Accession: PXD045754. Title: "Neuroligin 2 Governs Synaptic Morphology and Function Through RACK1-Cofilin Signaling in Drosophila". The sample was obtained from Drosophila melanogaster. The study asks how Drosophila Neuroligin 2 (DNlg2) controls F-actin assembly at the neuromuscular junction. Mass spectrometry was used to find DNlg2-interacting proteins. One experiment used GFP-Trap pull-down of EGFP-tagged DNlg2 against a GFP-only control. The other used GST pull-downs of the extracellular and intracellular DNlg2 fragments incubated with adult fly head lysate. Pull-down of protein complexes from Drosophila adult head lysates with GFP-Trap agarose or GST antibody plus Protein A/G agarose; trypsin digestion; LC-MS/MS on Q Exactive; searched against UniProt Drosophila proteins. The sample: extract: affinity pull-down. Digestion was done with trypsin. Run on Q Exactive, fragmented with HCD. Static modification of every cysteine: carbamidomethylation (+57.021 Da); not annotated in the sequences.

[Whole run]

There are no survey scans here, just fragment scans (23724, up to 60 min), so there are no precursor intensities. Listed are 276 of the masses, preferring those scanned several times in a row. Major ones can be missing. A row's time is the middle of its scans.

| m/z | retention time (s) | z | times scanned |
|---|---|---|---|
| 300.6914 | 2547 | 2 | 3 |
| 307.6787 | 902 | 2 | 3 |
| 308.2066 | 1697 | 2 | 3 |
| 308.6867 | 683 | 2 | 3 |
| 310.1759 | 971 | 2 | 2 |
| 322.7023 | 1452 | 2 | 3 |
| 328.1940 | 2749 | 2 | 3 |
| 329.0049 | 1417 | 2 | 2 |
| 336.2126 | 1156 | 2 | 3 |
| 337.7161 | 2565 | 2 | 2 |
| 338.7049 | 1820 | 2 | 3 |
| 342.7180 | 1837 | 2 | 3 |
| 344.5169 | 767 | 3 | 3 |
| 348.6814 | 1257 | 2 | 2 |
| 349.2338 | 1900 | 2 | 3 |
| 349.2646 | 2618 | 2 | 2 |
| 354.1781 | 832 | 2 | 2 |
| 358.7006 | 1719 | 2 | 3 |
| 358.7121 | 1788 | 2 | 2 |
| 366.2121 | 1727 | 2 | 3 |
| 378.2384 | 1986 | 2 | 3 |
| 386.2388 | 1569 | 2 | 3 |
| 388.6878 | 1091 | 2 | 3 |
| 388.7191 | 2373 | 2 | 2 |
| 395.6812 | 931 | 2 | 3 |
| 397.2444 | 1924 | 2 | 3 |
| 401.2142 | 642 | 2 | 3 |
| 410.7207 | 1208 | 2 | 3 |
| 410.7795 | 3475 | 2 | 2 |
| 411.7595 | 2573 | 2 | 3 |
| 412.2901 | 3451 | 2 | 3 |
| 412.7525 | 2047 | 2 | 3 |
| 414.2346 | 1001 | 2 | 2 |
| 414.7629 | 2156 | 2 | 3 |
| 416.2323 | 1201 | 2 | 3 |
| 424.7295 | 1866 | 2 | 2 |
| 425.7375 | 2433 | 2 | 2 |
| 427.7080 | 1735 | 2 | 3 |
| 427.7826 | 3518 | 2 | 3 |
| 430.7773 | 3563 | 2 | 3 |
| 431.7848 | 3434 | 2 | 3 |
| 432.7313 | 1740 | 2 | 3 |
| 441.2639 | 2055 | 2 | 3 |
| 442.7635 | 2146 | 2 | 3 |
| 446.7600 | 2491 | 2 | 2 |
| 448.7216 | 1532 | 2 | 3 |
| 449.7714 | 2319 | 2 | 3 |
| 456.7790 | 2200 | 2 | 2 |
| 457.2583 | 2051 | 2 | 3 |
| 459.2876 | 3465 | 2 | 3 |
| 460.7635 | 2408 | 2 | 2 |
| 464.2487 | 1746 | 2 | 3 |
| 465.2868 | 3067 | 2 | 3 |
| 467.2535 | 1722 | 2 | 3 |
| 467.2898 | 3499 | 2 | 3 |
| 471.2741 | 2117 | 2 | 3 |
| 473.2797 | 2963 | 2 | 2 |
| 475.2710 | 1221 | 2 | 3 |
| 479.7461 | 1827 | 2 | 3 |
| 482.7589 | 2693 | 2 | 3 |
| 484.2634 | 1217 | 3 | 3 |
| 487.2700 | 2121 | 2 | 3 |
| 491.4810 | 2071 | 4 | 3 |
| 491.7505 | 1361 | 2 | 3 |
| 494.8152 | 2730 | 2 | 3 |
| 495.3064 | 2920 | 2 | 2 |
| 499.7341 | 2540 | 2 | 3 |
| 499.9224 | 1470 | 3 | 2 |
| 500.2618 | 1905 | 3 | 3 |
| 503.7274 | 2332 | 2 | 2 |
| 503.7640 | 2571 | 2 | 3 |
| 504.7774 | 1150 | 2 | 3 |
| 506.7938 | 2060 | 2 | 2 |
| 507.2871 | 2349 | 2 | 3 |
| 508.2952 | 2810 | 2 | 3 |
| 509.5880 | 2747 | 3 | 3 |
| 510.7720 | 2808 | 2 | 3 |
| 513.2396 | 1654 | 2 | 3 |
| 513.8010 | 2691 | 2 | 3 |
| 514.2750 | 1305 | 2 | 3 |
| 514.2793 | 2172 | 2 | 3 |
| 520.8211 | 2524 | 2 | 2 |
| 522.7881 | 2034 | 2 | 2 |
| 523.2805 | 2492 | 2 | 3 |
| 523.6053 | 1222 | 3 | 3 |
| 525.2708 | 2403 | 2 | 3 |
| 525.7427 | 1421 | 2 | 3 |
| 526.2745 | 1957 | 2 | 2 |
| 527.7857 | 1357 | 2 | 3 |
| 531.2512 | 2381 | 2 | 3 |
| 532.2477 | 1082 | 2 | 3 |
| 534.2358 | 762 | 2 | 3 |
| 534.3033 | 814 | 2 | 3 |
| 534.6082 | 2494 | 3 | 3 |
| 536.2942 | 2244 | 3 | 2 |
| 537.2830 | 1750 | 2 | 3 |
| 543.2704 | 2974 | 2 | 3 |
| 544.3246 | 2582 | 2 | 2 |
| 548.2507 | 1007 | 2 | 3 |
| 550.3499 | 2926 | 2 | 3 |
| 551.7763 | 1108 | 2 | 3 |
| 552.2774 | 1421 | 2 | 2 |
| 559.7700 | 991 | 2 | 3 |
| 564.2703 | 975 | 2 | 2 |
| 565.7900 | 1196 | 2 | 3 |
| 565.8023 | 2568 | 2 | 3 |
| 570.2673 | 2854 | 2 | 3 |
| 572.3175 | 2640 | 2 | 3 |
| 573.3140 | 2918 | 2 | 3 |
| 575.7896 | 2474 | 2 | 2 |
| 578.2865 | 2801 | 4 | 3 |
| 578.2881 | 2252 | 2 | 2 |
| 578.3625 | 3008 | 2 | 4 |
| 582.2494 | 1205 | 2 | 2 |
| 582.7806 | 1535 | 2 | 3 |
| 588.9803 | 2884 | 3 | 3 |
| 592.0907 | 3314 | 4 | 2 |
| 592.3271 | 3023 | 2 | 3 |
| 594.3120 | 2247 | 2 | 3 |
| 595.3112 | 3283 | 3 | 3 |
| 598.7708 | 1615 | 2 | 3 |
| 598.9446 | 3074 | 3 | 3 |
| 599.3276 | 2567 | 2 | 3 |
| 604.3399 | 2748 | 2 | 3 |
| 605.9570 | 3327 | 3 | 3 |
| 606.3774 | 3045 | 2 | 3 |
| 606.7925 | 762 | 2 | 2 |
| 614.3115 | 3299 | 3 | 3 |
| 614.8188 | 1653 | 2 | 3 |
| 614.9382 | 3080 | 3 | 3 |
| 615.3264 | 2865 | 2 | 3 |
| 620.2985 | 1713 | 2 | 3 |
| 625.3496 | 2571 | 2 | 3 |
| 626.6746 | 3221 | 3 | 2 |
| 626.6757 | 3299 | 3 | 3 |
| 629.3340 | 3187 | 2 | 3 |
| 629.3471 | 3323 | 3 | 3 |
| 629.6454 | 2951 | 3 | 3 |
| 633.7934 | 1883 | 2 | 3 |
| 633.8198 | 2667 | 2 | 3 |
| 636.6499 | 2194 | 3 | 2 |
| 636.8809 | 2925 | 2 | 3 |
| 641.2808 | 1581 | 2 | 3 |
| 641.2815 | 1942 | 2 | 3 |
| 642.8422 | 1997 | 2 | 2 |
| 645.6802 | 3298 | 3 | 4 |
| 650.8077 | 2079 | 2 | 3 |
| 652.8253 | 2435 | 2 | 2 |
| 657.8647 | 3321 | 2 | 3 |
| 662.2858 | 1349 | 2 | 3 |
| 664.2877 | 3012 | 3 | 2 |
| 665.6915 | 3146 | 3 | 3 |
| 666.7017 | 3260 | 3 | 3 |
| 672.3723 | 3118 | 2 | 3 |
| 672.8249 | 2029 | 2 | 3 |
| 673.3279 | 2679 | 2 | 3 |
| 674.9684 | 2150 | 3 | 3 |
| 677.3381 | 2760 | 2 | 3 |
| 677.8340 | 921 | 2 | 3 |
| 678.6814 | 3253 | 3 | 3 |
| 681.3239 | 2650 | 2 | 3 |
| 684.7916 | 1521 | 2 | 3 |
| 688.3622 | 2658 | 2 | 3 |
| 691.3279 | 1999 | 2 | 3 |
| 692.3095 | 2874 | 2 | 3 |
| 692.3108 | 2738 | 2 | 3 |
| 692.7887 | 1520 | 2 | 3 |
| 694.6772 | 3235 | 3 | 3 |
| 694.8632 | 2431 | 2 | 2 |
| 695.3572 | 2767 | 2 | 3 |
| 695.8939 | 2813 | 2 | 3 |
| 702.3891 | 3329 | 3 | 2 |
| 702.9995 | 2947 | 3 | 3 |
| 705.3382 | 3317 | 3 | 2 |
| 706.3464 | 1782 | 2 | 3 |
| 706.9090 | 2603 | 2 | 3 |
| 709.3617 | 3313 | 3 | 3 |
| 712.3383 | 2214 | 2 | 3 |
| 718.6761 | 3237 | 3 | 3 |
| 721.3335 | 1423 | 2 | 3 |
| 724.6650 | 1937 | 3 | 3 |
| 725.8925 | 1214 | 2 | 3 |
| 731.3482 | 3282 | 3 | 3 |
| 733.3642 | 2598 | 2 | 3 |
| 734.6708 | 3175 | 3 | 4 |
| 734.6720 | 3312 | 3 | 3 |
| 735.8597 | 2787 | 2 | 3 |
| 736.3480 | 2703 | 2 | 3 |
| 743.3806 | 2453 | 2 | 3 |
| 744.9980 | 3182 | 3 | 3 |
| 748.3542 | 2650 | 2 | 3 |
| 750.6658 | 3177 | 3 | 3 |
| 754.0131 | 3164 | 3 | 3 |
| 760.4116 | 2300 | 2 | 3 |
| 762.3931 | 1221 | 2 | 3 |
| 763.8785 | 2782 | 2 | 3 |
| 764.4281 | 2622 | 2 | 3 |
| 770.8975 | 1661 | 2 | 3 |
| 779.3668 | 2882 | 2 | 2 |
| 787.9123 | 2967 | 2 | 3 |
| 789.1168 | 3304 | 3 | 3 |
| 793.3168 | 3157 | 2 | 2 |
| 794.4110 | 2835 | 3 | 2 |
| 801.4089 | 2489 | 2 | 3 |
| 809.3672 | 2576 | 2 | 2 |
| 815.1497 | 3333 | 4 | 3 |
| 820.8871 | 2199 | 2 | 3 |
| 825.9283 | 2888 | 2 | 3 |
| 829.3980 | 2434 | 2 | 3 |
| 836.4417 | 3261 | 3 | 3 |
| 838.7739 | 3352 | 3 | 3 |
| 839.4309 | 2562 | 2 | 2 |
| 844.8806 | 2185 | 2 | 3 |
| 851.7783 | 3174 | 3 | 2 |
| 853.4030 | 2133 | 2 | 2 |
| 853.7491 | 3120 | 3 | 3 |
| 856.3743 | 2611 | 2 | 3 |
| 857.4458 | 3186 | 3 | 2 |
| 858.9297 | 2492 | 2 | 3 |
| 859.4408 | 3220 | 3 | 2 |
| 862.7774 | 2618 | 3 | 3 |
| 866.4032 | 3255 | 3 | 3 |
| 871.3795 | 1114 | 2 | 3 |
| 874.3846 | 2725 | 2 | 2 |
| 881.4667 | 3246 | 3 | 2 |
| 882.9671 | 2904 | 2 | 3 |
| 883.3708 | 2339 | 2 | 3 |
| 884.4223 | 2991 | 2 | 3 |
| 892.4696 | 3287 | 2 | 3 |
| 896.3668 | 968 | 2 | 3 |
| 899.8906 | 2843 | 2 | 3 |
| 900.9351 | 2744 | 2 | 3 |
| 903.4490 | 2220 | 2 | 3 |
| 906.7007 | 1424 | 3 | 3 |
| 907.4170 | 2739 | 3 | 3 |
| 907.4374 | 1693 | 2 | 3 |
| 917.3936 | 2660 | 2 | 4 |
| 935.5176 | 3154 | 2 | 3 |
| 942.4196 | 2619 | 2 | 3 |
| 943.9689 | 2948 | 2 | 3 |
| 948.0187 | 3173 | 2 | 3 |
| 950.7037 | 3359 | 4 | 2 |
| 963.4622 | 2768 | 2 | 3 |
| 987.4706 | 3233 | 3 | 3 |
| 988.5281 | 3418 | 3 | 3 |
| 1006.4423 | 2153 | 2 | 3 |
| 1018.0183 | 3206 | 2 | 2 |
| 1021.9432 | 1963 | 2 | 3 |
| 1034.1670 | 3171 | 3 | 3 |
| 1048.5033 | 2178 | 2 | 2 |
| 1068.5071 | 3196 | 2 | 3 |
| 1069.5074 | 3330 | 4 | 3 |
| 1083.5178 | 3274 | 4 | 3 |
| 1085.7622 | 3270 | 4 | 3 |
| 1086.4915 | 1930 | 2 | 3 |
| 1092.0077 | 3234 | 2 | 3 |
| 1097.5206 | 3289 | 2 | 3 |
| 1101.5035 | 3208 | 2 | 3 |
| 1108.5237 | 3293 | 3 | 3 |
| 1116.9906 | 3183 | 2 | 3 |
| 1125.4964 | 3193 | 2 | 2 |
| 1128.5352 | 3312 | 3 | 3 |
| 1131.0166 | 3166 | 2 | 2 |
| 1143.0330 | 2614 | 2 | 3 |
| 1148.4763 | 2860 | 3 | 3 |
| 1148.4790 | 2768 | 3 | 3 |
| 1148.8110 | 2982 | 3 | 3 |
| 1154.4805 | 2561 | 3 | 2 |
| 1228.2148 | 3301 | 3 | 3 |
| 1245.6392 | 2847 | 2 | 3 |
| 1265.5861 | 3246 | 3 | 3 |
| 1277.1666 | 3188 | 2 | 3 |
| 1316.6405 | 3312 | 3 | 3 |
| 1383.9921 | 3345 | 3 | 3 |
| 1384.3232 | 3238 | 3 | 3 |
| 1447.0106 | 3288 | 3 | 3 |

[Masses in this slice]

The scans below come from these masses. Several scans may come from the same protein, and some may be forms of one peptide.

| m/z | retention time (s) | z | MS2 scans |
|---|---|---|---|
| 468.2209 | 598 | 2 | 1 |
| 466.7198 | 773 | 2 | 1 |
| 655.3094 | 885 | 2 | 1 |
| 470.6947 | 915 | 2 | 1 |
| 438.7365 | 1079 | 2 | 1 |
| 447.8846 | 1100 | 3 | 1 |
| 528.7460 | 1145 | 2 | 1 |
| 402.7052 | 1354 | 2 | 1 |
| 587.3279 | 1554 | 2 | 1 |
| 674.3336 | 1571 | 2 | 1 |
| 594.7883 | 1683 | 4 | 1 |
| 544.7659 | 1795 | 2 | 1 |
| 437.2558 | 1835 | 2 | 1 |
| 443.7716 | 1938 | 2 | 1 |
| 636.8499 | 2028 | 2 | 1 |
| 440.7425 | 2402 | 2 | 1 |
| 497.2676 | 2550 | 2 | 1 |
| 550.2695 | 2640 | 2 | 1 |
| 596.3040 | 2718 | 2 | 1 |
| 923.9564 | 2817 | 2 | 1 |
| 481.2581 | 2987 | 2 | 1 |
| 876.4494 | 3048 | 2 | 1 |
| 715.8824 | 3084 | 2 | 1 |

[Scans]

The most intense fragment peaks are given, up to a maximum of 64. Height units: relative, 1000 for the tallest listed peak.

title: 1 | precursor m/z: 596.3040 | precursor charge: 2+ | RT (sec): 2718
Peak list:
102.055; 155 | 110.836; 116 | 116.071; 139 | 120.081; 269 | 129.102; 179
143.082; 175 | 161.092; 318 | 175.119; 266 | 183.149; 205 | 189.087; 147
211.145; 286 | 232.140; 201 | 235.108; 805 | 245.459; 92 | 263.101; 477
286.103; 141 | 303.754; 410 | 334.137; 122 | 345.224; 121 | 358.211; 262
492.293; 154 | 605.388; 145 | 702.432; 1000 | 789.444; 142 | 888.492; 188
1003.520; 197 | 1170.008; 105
Interpretation: TSDGEPLFIGR (99%)
Fragment assignments:
imm E 102.055
imm F 120.081
a2 161.092
y1 175.119
int. PL-CO 183.149
b2 189.087
int. PL 211.145
y2 232.140
b3-H2O 286.103
y3 345.224
int. PLF 358.211
y4 492.293
y6 702.432
y8 888.492
y9 1003.520

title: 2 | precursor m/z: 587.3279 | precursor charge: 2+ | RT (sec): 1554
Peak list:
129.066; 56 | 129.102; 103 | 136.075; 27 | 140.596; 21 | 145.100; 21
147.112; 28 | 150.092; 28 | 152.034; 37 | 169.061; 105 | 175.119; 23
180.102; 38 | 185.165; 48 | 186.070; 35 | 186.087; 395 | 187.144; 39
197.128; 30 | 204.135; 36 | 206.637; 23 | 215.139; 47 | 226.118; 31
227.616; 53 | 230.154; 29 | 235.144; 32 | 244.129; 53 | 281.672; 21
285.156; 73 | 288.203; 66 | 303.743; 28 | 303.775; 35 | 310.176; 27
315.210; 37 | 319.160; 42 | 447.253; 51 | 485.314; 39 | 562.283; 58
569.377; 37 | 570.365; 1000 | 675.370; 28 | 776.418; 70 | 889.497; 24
Interpretation: GQVITIDKDGK (99%)
Fragment assignments:
y1-H2O 129.102
y1 147.112
b2-NH3 169.061
b2 186.087
y2 204.135
b3 285.156
y3 319.160
y4 447.253
y5 562.283
y6 675.370
y7 776.418
y8 889.497

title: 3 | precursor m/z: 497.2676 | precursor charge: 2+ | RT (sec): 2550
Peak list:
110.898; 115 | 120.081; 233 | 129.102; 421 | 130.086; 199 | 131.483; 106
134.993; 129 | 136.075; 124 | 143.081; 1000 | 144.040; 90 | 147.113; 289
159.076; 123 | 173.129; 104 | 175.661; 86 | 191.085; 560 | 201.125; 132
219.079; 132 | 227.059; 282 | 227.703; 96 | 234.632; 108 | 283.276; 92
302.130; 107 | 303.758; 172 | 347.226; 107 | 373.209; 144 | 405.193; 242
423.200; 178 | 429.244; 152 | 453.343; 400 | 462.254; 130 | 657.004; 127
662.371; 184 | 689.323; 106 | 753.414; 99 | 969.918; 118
Interpretation: SMLTVDSIK (99%)
Fragment assignments:
y1-H2O 129.102
y1-NH3 130.086
y1 147.113
a2 191.085
b2 219.079
y3 347.226
y4 462.254
y6 662.371

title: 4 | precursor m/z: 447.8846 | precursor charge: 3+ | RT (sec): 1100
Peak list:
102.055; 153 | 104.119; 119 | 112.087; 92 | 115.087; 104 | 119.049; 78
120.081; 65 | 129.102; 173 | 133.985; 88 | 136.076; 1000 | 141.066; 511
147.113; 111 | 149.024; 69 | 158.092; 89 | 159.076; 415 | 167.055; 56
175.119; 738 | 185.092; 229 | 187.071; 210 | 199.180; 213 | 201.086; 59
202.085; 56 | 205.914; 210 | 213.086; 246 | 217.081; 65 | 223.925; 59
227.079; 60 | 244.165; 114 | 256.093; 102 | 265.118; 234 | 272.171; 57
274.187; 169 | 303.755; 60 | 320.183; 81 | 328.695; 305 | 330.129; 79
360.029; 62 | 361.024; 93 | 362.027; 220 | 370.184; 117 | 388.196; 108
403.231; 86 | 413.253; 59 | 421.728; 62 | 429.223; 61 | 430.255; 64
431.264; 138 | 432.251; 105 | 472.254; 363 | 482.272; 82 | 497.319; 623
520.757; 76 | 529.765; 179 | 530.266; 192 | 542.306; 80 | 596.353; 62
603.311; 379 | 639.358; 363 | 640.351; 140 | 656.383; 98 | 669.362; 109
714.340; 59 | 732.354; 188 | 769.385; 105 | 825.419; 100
Interpretation: ADPDTGEPIRDR (99%)
Fragment assignments:
imm E 102.055
imm R-NH3 112.087
y1-NH3 158.092
a2 159.076
y1 175.119
b2 187.071
y5-NH3^2 320.183
y5^2 328.695
y7^2 421.728
y3-NH3 429.223
y8^2 472.254
int. PIRD 482.272
y9-H2O^2 520.757
y9^2 529.765
y9^2 isotope 530.266
y4-NH3 542.306
y5-NH3 639.358
y5 656.383
y7-NH3 825.419

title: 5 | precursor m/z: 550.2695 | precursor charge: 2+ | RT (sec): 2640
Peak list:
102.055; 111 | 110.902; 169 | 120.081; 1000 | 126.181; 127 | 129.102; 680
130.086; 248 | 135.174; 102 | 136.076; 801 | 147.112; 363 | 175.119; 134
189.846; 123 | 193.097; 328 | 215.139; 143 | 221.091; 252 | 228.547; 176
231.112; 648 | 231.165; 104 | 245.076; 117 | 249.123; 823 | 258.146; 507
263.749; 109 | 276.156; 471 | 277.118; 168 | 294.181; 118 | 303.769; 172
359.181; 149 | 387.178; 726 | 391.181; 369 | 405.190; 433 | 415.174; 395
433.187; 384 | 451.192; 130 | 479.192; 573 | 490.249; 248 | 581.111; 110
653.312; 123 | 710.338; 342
Interpretation: EFLGYVDEK (99%)
Fragment assignments:
a1 102.055
imm F 120.081
y1-H2O 129.102
y1-NH3 130.086
imm Y 136.076
y1 147.112
int. GY-CO 193.097
int. GY 221.091
int. DE 245.076
a2 249.123
y2-H2O 258.146
y2 276.156
b2 277.118
y3 391.181
y4 490.249
y5 653.312
y6 710.338

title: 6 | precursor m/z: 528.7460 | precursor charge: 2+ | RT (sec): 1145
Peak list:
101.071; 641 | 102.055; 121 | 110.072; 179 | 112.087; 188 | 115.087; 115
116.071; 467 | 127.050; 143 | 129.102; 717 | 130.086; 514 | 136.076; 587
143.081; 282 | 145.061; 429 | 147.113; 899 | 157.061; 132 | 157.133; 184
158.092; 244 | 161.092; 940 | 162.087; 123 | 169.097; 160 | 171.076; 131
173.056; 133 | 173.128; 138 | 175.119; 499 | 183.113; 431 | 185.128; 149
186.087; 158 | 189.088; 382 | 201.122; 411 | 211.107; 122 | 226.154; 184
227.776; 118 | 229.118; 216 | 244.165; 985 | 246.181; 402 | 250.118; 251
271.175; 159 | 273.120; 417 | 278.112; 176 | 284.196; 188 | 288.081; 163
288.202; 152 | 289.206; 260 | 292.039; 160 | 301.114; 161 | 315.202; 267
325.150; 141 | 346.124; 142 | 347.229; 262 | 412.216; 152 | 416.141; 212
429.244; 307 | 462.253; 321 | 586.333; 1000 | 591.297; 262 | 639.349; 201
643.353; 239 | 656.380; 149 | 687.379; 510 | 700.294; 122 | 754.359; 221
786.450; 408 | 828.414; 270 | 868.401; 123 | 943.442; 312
Interpretation: TSNYEDTVK (99%)
Fragment assignments:
imm E 102.055
y1-H2O 129.102
y1-NH3 130.086
imm Y 136.076
y1 147.113
a2 161.092
b2-H2O 171.076
b2 189.088
y2 246.181
int. EDT 346.124
y3 347.229
y4 462.253
y5 591.297
y6 754.359
y7 868.401

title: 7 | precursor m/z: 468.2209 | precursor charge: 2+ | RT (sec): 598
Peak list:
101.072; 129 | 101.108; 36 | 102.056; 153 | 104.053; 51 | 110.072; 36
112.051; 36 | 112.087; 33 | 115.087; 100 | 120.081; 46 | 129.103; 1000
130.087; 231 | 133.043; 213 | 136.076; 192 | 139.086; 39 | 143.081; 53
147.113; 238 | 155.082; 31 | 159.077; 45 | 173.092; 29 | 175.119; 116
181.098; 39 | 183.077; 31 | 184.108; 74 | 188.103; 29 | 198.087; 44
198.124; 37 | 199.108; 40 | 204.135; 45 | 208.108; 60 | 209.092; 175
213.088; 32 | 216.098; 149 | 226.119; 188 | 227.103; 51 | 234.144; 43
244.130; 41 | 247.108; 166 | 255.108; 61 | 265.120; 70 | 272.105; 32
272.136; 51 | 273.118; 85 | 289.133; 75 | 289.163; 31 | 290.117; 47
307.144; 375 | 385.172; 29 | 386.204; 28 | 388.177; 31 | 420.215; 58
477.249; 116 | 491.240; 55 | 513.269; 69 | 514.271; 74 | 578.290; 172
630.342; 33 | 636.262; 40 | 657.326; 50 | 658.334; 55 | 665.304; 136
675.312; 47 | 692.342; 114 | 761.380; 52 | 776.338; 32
Interpretation: AAQSSAMNR (90%)
Fragment assignments:
imm Q 101.072
imm M 104.053
imm R-NH3 112.087
a2 115.087
b2 143.081
y1 175.119
y2-NH3 272.136
y2 289.163
y7-H2O^2 388.177
y4 491.240
y6 665.304
y7-NH3 776.338

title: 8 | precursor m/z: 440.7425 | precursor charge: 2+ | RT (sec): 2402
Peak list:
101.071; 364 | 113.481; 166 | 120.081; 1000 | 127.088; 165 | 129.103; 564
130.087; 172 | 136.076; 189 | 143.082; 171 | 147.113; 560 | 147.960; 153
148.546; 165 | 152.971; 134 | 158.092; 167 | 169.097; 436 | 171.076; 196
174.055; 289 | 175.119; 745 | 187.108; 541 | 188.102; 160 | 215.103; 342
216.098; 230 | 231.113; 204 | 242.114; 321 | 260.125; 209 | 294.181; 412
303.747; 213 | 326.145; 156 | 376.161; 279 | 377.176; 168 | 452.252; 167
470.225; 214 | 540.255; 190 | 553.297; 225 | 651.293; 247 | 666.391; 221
Interpretation: VDLTGTFK (99%)
Fragment assignments:
imm F 120.081
y1-H2O 129.103
y1-NH3 130.087
y1 147.113
a2 187.108
b2 215.103
int. TGT-H2O 242.114
int. TGT 260.125
y2 294.181
y4 452.252
y5 553.297
y6 666.391

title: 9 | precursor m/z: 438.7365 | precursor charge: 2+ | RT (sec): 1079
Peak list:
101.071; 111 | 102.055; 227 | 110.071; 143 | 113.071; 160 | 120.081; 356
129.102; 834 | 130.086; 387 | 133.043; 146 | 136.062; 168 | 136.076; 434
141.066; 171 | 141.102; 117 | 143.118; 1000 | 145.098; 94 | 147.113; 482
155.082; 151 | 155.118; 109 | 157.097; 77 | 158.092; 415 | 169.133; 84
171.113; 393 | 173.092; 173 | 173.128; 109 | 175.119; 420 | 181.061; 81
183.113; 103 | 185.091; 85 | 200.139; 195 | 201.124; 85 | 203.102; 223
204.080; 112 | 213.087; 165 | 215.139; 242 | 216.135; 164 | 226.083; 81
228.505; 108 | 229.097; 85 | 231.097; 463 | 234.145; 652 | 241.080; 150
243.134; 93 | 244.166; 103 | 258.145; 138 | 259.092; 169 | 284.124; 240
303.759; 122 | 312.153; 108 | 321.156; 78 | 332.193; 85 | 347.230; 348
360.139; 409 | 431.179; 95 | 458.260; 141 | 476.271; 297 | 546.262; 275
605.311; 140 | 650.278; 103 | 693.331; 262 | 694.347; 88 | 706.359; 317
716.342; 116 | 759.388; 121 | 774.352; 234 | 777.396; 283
Interpretation: VATEELSK (99%)
Fragment assignments:
imm E 102.055
y1-H2O 129.102
y1-NH3 130.086
a2 143.118
y1 147.113
b2 171.113
y2-H2O 216.135
y2 234.145
a3 244.166
y3 347.230
int. TEE 360.139
int. ATEE 431.179
y4-H2O 458.260
y4 476.271
y5 605.311
y6 706.359
y7-H2O 759.388
y7 777.396

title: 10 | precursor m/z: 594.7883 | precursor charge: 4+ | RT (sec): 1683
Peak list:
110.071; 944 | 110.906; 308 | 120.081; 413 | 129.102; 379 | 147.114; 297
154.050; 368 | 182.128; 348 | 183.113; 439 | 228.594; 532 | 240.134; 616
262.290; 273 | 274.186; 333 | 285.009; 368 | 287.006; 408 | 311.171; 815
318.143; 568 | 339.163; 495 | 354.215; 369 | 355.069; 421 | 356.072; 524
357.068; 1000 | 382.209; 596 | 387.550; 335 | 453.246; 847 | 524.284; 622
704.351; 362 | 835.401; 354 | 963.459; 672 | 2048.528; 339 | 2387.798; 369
Interpretation: none found

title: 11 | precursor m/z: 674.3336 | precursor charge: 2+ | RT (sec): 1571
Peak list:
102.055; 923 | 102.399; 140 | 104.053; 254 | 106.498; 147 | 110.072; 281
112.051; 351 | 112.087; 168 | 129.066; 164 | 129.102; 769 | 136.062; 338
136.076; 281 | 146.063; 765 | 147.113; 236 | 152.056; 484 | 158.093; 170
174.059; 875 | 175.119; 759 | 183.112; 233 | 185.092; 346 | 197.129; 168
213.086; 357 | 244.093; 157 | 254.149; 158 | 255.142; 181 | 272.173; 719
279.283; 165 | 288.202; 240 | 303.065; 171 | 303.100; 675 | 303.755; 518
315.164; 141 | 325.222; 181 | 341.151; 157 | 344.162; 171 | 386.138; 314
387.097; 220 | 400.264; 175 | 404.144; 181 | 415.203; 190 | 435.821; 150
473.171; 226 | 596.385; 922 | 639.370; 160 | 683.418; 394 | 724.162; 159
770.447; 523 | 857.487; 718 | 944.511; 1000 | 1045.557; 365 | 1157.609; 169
Interpretation: (+42.01)-METSSSSPVKPR (99%)
Fragment assignments:
imm E 102.055
imm M 104.053
imm R-NH3 112.087
a1 146.063
y1-NH3 158.093
b1 174.059
y1 175.119
int. SP 185.092
int. PV 197.129
y2-NH3 255.142
y2 272.173
b2 303.100
int. PVK 325.222
b3-H2O 386.138
y3 400.264
b3 404.144
b4-H2O 473.171
y5 596.385
y6 683.418
y7 770.447
y8 857.487
y9 944.511
y10 1045.557

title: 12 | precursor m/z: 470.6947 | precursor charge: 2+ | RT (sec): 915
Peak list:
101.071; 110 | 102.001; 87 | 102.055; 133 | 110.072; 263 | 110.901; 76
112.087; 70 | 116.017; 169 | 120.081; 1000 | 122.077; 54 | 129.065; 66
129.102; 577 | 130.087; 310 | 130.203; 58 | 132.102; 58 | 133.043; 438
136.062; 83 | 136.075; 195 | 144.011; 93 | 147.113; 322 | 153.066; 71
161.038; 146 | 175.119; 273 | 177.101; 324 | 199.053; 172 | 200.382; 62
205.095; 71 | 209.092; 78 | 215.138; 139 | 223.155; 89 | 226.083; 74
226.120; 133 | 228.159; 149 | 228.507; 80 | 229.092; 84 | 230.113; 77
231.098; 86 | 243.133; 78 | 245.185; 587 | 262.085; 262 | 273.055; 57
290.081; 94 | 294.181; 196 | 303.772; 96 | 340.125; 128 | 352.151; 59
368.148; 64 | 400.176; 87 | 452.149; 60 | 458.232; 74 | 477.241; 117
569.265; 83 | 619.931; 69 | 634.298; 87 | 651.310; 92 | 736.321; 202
Interpretation: unassigned

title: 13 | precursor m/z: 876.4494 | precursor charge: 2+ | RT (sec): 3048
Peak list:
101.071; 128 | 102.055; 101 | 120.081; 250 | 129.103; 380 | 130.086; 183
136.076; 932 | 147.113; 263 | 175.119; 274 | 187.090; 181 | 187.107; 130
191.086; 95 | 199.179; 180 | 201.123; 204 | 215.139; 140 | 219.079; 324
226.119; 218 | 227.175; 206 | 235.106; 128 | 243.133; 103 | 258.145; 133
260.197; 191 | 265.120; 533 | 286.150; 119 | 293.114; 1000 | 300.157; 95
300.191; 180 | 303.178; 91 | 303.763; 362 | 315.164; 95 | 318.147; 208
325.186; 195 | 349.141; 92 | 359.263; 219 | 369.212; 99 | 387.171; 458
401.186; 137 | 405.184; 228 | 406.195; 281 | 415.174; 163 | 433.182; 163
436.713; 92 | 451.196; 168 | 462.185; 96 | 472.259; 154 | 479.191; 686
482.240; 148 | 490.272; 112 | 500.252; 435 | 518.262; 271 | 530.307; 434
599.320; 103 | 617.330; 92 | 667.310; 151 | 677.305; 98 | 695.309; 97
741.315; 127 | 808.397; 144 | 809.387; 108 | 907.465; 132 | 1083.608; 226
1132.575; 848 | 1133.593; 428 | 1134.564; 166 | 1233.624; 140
Interpretation: YELLTPQVYDQVQR (99%)
Fragment assignments:
imm Q 101.071
imm E 102.055
imm Y 136.076
y1 175.119
a2 265.120
y2-NH3 286.150
b2 293.114
y2 303.178
int. PQV 325.186
b3 406.195
y8^2 518.262
y4 530.307
y6 808.397
y7 907.465
y9 1132.575
y10 1233.624

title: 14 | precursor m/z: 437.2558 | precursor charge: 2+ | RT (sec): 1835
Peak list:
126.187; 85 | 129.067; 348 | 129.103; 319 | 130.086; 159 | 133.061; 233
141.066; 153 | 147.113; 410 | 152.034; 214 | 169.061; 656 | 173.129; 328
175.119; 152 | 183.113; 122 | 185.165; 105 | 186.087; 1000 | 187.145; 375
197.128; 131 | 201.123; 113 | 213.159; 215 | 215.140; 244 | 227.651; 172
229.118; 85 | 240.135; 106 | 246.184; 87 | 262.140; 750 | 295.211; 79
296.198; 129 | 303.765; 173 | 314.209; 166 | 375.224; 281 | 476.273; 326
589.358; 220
Relative to scan 2, the neutral mass is about 300.14 Da lighter. Shared peaks include that scan's b2 and y1. Shifted by that mass: that scan's y5 to 262.140 (y2 here), y6 to 375.224 (y3 here), y7 to 476.273 (y4 here), y8 to 589.358 (y5 here).
Interpretation: GQVITIDK (99%)
Fragment assignments:
y1-H2O 129.103
y1-NH3 130.086
y1 147.113
b2-NH3 169.061
int. VI-CO 185.165
b2 186.087
int. IT-CO 187.145
int. IT-H2O 197.128
int. ID-CO 201.123
int. VI 213.159
int. IT 215.140
int. ID 229.118
y2 262.140
int. VIT-H2O 296.198
int. VIT 314.209
y3 375.224
y4 476.273
y5 589.358

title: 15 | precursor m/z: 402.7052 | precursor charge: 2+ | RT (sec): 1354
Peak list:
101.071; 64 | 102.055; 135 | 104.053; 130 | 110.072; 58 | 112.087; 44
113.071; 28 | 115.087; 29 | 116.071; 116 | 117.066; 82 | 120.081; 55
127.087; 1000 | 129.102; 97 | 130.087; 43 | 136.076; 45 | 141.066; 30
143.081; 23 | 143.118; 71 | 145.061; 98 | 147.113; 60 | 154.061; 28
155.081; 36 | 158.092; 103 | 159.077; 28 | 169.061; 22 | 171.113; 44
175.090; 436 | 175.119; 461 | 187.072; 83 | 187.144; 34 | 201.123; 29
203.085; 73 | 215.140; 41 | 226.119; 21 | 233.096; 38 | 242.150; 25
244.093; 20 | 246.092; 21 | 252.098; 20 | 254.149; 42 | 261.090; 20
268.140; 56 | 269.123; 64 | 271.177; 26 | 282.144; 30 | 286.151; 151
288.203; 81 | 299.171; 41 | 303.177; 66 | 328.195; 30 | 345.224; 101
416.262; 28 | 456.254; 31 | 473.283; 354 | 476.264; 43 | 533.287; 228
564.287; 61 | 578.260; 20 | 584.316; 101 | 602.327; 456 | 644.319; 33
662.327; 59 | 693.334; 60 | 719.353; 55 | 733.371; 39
Interpretation: AMEGLQR (99%)
Fragment assignments:
imm Q 101.071
imm E 102.055
imm M 104.053
imm R-NH3 112.087
int. GL-CO 143.118
y1-NH3 158.092
int. EG-CO 159.077
int. EG-H2O 169.061
int. GL 171.113
a2 175.090
y1 175.119
int. EG 187.072
b2 203.085
int. ME-CO 233.096
int. LQ 242.150
int. ME 261.090
y2-NH3 286.151
int. GLQ 299.171
y2 303.177
y3 416.262
y4-NH3 456.254
y4 473.283
y5-H2O 584.316
y5 602.327
y6 733.371
Likely co-fragmented peptide: SGEGMGIR, charge 2, m/z 403.69; its peaks: b2 145.061, y2 288.203, y3 345.224, y4 476.264, y5 533.287, y6 662.327, y7 719.353

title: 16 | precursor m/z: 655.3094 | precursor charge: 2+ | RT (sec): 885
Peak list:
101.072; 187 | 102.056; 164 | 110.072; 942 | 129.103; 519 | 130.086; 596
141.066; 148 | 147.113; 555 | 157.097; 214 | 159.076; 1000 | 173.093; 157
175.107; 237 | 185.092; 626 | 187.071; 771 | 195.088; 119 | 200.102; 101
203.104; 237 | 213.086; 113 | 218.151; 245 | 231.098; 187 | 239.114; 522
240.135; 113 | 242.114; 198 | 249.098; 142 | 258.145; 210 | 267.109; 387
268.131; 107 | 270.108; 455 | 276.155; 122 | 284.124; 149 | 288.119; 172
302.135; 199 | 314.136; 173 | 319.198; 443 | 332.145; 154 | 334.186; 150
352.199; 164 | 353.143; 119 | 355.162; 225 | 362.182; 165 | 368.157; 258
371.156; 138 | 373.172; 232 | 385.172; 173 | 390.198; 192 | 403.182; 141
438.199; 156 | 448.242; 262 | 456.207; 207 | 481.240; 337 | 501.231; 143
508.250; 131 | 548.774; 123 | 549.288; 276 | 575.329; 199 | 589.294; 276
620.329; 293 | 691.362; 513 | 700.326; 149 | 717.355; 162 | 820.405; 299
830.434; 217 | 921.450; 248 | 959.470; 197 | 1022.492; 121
Interpretation: DATTTEAATETAK (99%)
Fragment assignments:
imm E 102.056
y1-H2O 129.103
y1-NH3 130.086
y1 147.113
a2 159.076
b2 187.071
y2 218.151
b3-H2O 270.108
int. TEA-H2O 284.124
b3 288.119
int. TEA 302.135
int. TTE-H2O 314.136
y3 319.198
int. TTE 332.145
b4-H2O 371.156
int. TEAA 373.172
int. TTEA 403.182
y4 448.242
y5 549.288
y6 620.329
y7 691.362
y8 820.405
y9 921.450
y10 1022.492
Likely co-fragmented peptide: ITHEIQAQNEK, charge 2, m/z 655.84; its peaks: y2 276.155, b3 352.199, y3 390.198, b4 481.240, y5 589.294, y6 717.355, y7 830.434

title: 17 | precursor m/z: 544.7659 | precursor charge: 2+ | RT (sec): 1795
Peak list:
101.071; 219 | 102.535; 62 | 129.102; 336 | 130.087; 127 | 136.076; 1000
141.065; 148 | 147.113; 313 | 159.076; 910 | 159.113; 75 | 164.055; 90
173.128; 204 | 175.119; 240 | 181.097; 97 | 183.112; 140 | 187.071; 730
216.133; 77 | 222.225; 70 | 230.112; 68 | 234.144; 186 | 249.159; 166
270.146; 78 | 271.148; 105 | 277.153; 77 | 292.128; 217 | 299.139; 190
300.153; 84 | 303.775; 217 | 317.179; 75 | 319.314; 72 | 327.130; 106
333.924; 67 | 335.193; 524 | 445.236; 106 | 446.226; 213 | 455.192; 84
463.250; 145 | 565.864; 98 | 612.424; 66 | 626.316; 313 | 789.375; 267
Interpretation: DALYYQTSK (99%)
Fragment assignments:
imm Q 101.071
y1-H2O 129.102
y1-NH3 130.087
imm Y 136.076
y1 147.113
a2 159.076
b2 187.071
y2-H2O 216.133
int. QT 230.112
y2 234.144
int. LY-CO 249.159
int. LY 277.153
int. YQ 292.128
b3 300.153
y3-H2O 317.179
y3 335.193
y4-H2O 445.236
y4-NH3 446.226
int. YYQ 455.192
y4 463.250
y5 626.316
y6 789.375

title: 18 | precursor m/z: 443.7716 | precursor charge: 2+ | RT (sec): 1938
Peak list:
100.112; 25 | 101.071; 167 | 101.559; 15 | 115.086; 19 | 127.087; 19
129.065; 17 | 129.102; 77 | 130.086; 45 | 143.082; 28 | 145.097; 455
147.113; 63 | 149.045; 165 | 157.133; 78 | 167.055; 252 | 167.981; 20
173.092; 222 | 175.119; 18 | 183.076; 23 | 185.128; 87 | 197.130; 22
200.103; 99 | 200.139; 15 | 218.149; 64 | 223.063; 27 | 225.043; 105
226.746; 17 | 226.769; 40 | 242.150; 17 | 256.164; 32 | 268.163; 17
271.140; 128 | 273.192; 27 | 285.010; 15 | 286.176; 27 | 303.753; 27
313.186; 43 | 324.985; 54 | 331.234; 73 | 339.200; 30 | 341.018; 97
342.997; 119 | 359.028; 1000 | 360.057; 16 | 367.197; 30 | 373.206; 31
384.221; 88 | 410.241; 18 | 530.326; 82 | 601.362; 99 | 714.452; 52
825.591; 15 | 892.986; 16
Interpretation: TALAAQLAK (99%)
Fragment assignments:
imm Q 101.071
y1-H2O 129.102
y1-NH3 130.086
a2 145.097
y1 147.113
b2 173.092
y2-H2O 200.139
y2 218.149
int. ALA 256.164
b3-H2O 268.163
int. AAQ 271.140
b3 286.176
int. AQL 313.186
y3 331.234
b4-H2O 339.200
int. LAAQ 384.221
b5-H2O 410.241
y5 530.326
y6 601.362
y7 714.452

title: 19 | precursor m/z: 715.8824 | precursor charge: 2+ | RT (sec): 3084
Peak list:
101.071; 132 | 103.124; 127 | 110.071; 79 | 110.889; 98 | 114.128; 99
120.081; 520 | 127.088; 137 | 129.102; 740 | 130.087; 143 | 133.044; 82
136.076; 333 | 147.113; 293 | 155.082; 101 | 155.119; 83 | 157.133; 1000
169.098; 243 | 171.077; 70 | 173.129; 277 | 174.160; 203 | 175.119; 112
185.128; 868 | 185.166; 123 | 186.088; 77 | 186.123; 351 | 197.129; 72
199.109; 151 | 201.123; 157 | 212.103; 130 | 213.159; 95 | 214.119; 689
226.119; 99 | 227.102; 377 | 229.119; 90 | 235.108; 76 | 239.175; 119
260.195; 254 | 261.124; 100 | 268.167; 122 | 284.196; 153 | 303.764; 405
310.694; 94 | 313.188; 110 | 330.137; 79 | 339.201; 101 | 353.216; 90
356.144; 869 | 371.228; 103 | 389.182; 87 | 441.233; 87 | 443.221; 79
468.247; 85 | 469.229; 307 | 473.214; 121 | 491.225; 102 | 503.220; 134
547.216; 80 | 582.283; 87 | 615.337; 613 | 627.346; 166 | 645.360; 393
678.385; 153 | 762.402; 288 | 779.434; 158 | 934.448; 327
Interpretation: AIVNVGDFPEEIK (99%)
Fragment assignments:
imm F 120.081
y1-H2O 129.102
y1-NH3 130.087
y1 147.113
a2 157.133
b2 185.128
y2 260.195
b3 284.196
int. VNV 313.188
int. PEE 356.144
y3-H2O 371.228
int. PEEI 469.229
y5 615.337
y6 762.402
y8 934.448

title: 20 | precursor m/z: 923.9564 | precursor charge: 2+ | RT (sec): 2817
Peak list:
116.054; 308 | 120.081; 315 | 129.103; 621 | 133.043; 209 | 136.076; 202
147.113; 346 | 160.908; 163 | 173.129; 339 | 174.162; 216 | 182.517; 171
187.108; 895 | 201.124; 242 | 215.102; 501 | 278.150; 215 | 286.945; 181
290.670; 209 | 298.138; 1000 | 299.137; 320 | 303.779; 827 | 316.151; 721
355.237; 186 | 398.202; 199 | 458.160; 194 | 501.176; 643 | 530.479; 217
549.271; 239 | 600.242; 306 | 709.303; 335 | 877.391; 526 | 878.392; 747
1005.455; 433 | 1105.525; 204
Interpretation: DVTVGTGLVGAPACGDVMK (90%)
Fragment assignments:
y1-H2O 129.103
imm C(cam) 133.043
y1 147.113
int. VT-CO 173.129
a2 187.108
int. VT 201.124
b2 215.102
y2 278.150
b3-H2O 298.138
b3 316.151
int. PACGD 501.176
y5 549.271
int. PACGDV 600.242
y6 709.303
y8 877.391
y10 1005.455

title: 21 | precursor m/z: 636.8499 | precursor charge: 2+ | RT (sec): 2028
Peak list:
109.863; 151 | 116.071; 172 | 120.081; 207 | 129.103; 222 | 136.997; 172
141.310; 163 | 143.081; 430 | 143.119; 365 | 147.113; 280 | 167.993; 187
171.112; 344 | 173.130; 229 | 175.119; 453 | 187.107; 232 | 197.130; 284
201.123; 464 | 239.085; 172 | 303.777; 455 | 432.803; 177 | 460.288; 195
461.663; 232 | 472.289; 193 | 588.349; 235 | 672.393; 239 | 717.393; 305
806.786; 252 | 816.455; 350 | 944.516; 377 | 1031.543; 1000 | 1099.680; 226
Interpretation: AAVSGAVEQATLR (99%)
Fragment assignments:
b2 143.081
y1 175.119
y4 460.288
y5 588.349
y6 717.393
y7 816.455
y9 944.516
y10 1031.543

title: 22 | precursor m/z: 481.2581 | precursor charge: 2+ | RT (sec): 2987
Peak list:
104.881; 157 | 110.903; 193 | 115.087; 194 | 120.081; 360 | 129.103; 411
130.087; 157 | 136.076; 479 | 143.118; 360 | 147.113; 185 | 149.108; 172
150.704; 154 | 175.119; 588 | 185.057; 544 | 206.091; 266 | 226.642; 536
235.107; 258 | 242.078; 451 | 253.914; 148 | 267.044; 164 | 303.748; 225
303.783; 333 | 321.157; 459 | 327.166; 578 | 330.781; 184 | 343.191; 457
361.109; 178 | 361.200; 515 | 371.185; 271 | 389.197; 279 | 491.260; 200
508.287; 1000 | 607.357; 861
Interpretation: no reliable match

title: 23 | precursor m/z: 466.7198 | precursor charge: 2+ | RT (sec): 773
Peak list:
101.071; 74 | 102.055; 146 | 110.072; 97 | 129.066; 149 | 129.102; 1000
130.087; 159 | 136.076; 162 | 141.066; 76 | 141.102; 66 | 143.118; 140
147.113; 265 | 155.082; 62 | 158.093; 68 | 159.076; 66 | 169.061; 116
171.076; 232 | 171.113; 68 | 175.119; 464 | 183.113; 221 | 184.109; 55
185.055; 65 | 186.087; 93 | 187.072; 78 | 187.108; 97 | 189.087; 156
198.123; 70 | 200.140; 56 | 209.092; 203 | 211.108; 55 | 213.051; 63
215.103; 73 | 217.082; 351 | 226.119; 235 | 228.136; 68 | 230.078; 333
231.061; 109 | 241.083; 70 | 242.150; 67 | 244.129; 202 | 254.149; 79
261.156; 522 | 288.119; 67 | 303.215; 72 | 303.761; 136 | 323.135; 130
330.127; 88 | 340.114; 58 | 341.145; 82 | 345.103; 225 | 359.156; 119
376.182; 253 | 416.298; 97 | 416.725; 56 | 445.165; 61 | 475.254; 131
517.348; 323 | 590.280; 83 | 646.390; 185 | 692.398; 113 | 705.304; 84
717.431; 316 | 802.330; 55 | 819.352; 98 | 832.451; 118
Interpretation: INDDVDNK (99%)
Fragment assignments:
y1-H2O 129.102
y1-NH3 130.087
y1 147.113
a2 200.140
b2-NH3 211.108
b2 228.136
y2-NH3 244.129
y2 261.156
int. NDD 345.103
y3-NH3 359.156
y3 376.182
y4 475.254
y5 590.280
y6 705.304
y7-NH3 802.330
y7 819.352
Likely co-fragmented peptide: TDAETLKR, charge 2, m/z 467.25; its peaks: y1 175.119, b2 217.082, b3 288.119, y2 303.215, y3 416.298, y4 517.348, y5 646.390, y6 717.431, y7 832.451

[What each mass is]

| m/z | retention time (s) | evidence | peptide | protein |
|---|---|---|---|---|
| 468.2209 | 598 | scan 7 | AAQSSAMNR | comt |
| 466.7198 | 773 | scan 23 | INDDVDNK | comt |
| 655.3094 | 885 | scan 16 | DATTTEAATETAK | bsf |
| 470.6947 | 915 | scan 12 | not assigned | - |
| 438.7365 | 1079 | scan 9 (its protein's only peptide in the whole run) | VATEELSK | anon-EST:fe2A9 (rests on one peptide) |
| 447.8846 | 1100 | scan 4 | ADPDTGEPIRDR | Fatp1 |
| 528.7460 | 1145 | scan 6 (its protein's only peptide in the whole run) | TSNYEDTVK | CG8475 (rests on one peptide) |
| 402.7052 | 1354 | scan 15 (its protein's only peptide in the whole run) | AMEGLQR | sip3 (rests on one peptide) |
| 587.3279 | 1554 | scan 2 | GQVITIDKDGK | SdhA |
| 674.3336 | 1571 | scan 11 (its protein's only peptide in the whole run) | (+42.01)-METSSSSPVKPR | FI06802p (B8A3W8) (rests on one peptide) |
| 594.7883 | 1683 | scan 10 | not assigned | - |
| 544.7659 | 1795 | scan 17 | DALYYQTSK | Fatp1 |
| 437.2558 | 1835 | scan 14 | GQVITIDK | SdhA |
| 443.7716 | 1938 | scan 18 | TALAAQLAK | comt |
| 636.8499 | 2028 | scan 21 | AAVSGAVEQATLR | P5cr-2 |
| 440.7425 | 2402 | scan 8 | VDLTGTFK | Fatp1 |
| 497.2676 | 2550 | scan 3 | SMLTVDSIK | G6pd |
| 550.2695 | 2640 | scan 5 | EFLGYVDEK | Fatp1 |
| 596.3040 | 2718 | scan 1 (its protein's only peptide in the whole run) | TSDGEPLFIGR | RE03883p (Q7JZZ3) (rests on one peptide) |
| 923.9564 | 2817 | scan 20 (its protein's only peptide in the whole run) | DVTVGTGLVGAPACGDVMK | IscU (rests on one peptide) |
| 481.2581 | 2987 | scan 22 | not assigned | - |
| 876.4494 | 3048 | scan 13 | YELLTPQVYDQVQR | Fatp1 |
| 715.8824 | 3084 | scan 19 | AIVNVGDFPEEIK | comt |

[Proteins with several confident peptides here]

- Scans 2 and 14: 2 peptides of Succinate dehydrogenase [ubiquinone] flavoprotein subunit, mitochondrial (SdhA, Q94523). These scans cover residues 416-426 of its 661 residues.
- Scans 4, 5, 8, 13 and 17: 5 peptides of long-chain-fatty-acid--CoA ligase (Fatp1, E1JHE4). These scans cover residues 525-536, 563-571, 692-699, 717-725 and 728-741 of its 746 residues.
- Scans 7, 18, 19 and 23: 4 peptides of Vesicle-fusing ATPase 1 (comt, P46461). These scans cover residues 21-33, 420-427, 447-455 and 550-558 of its 745 residues.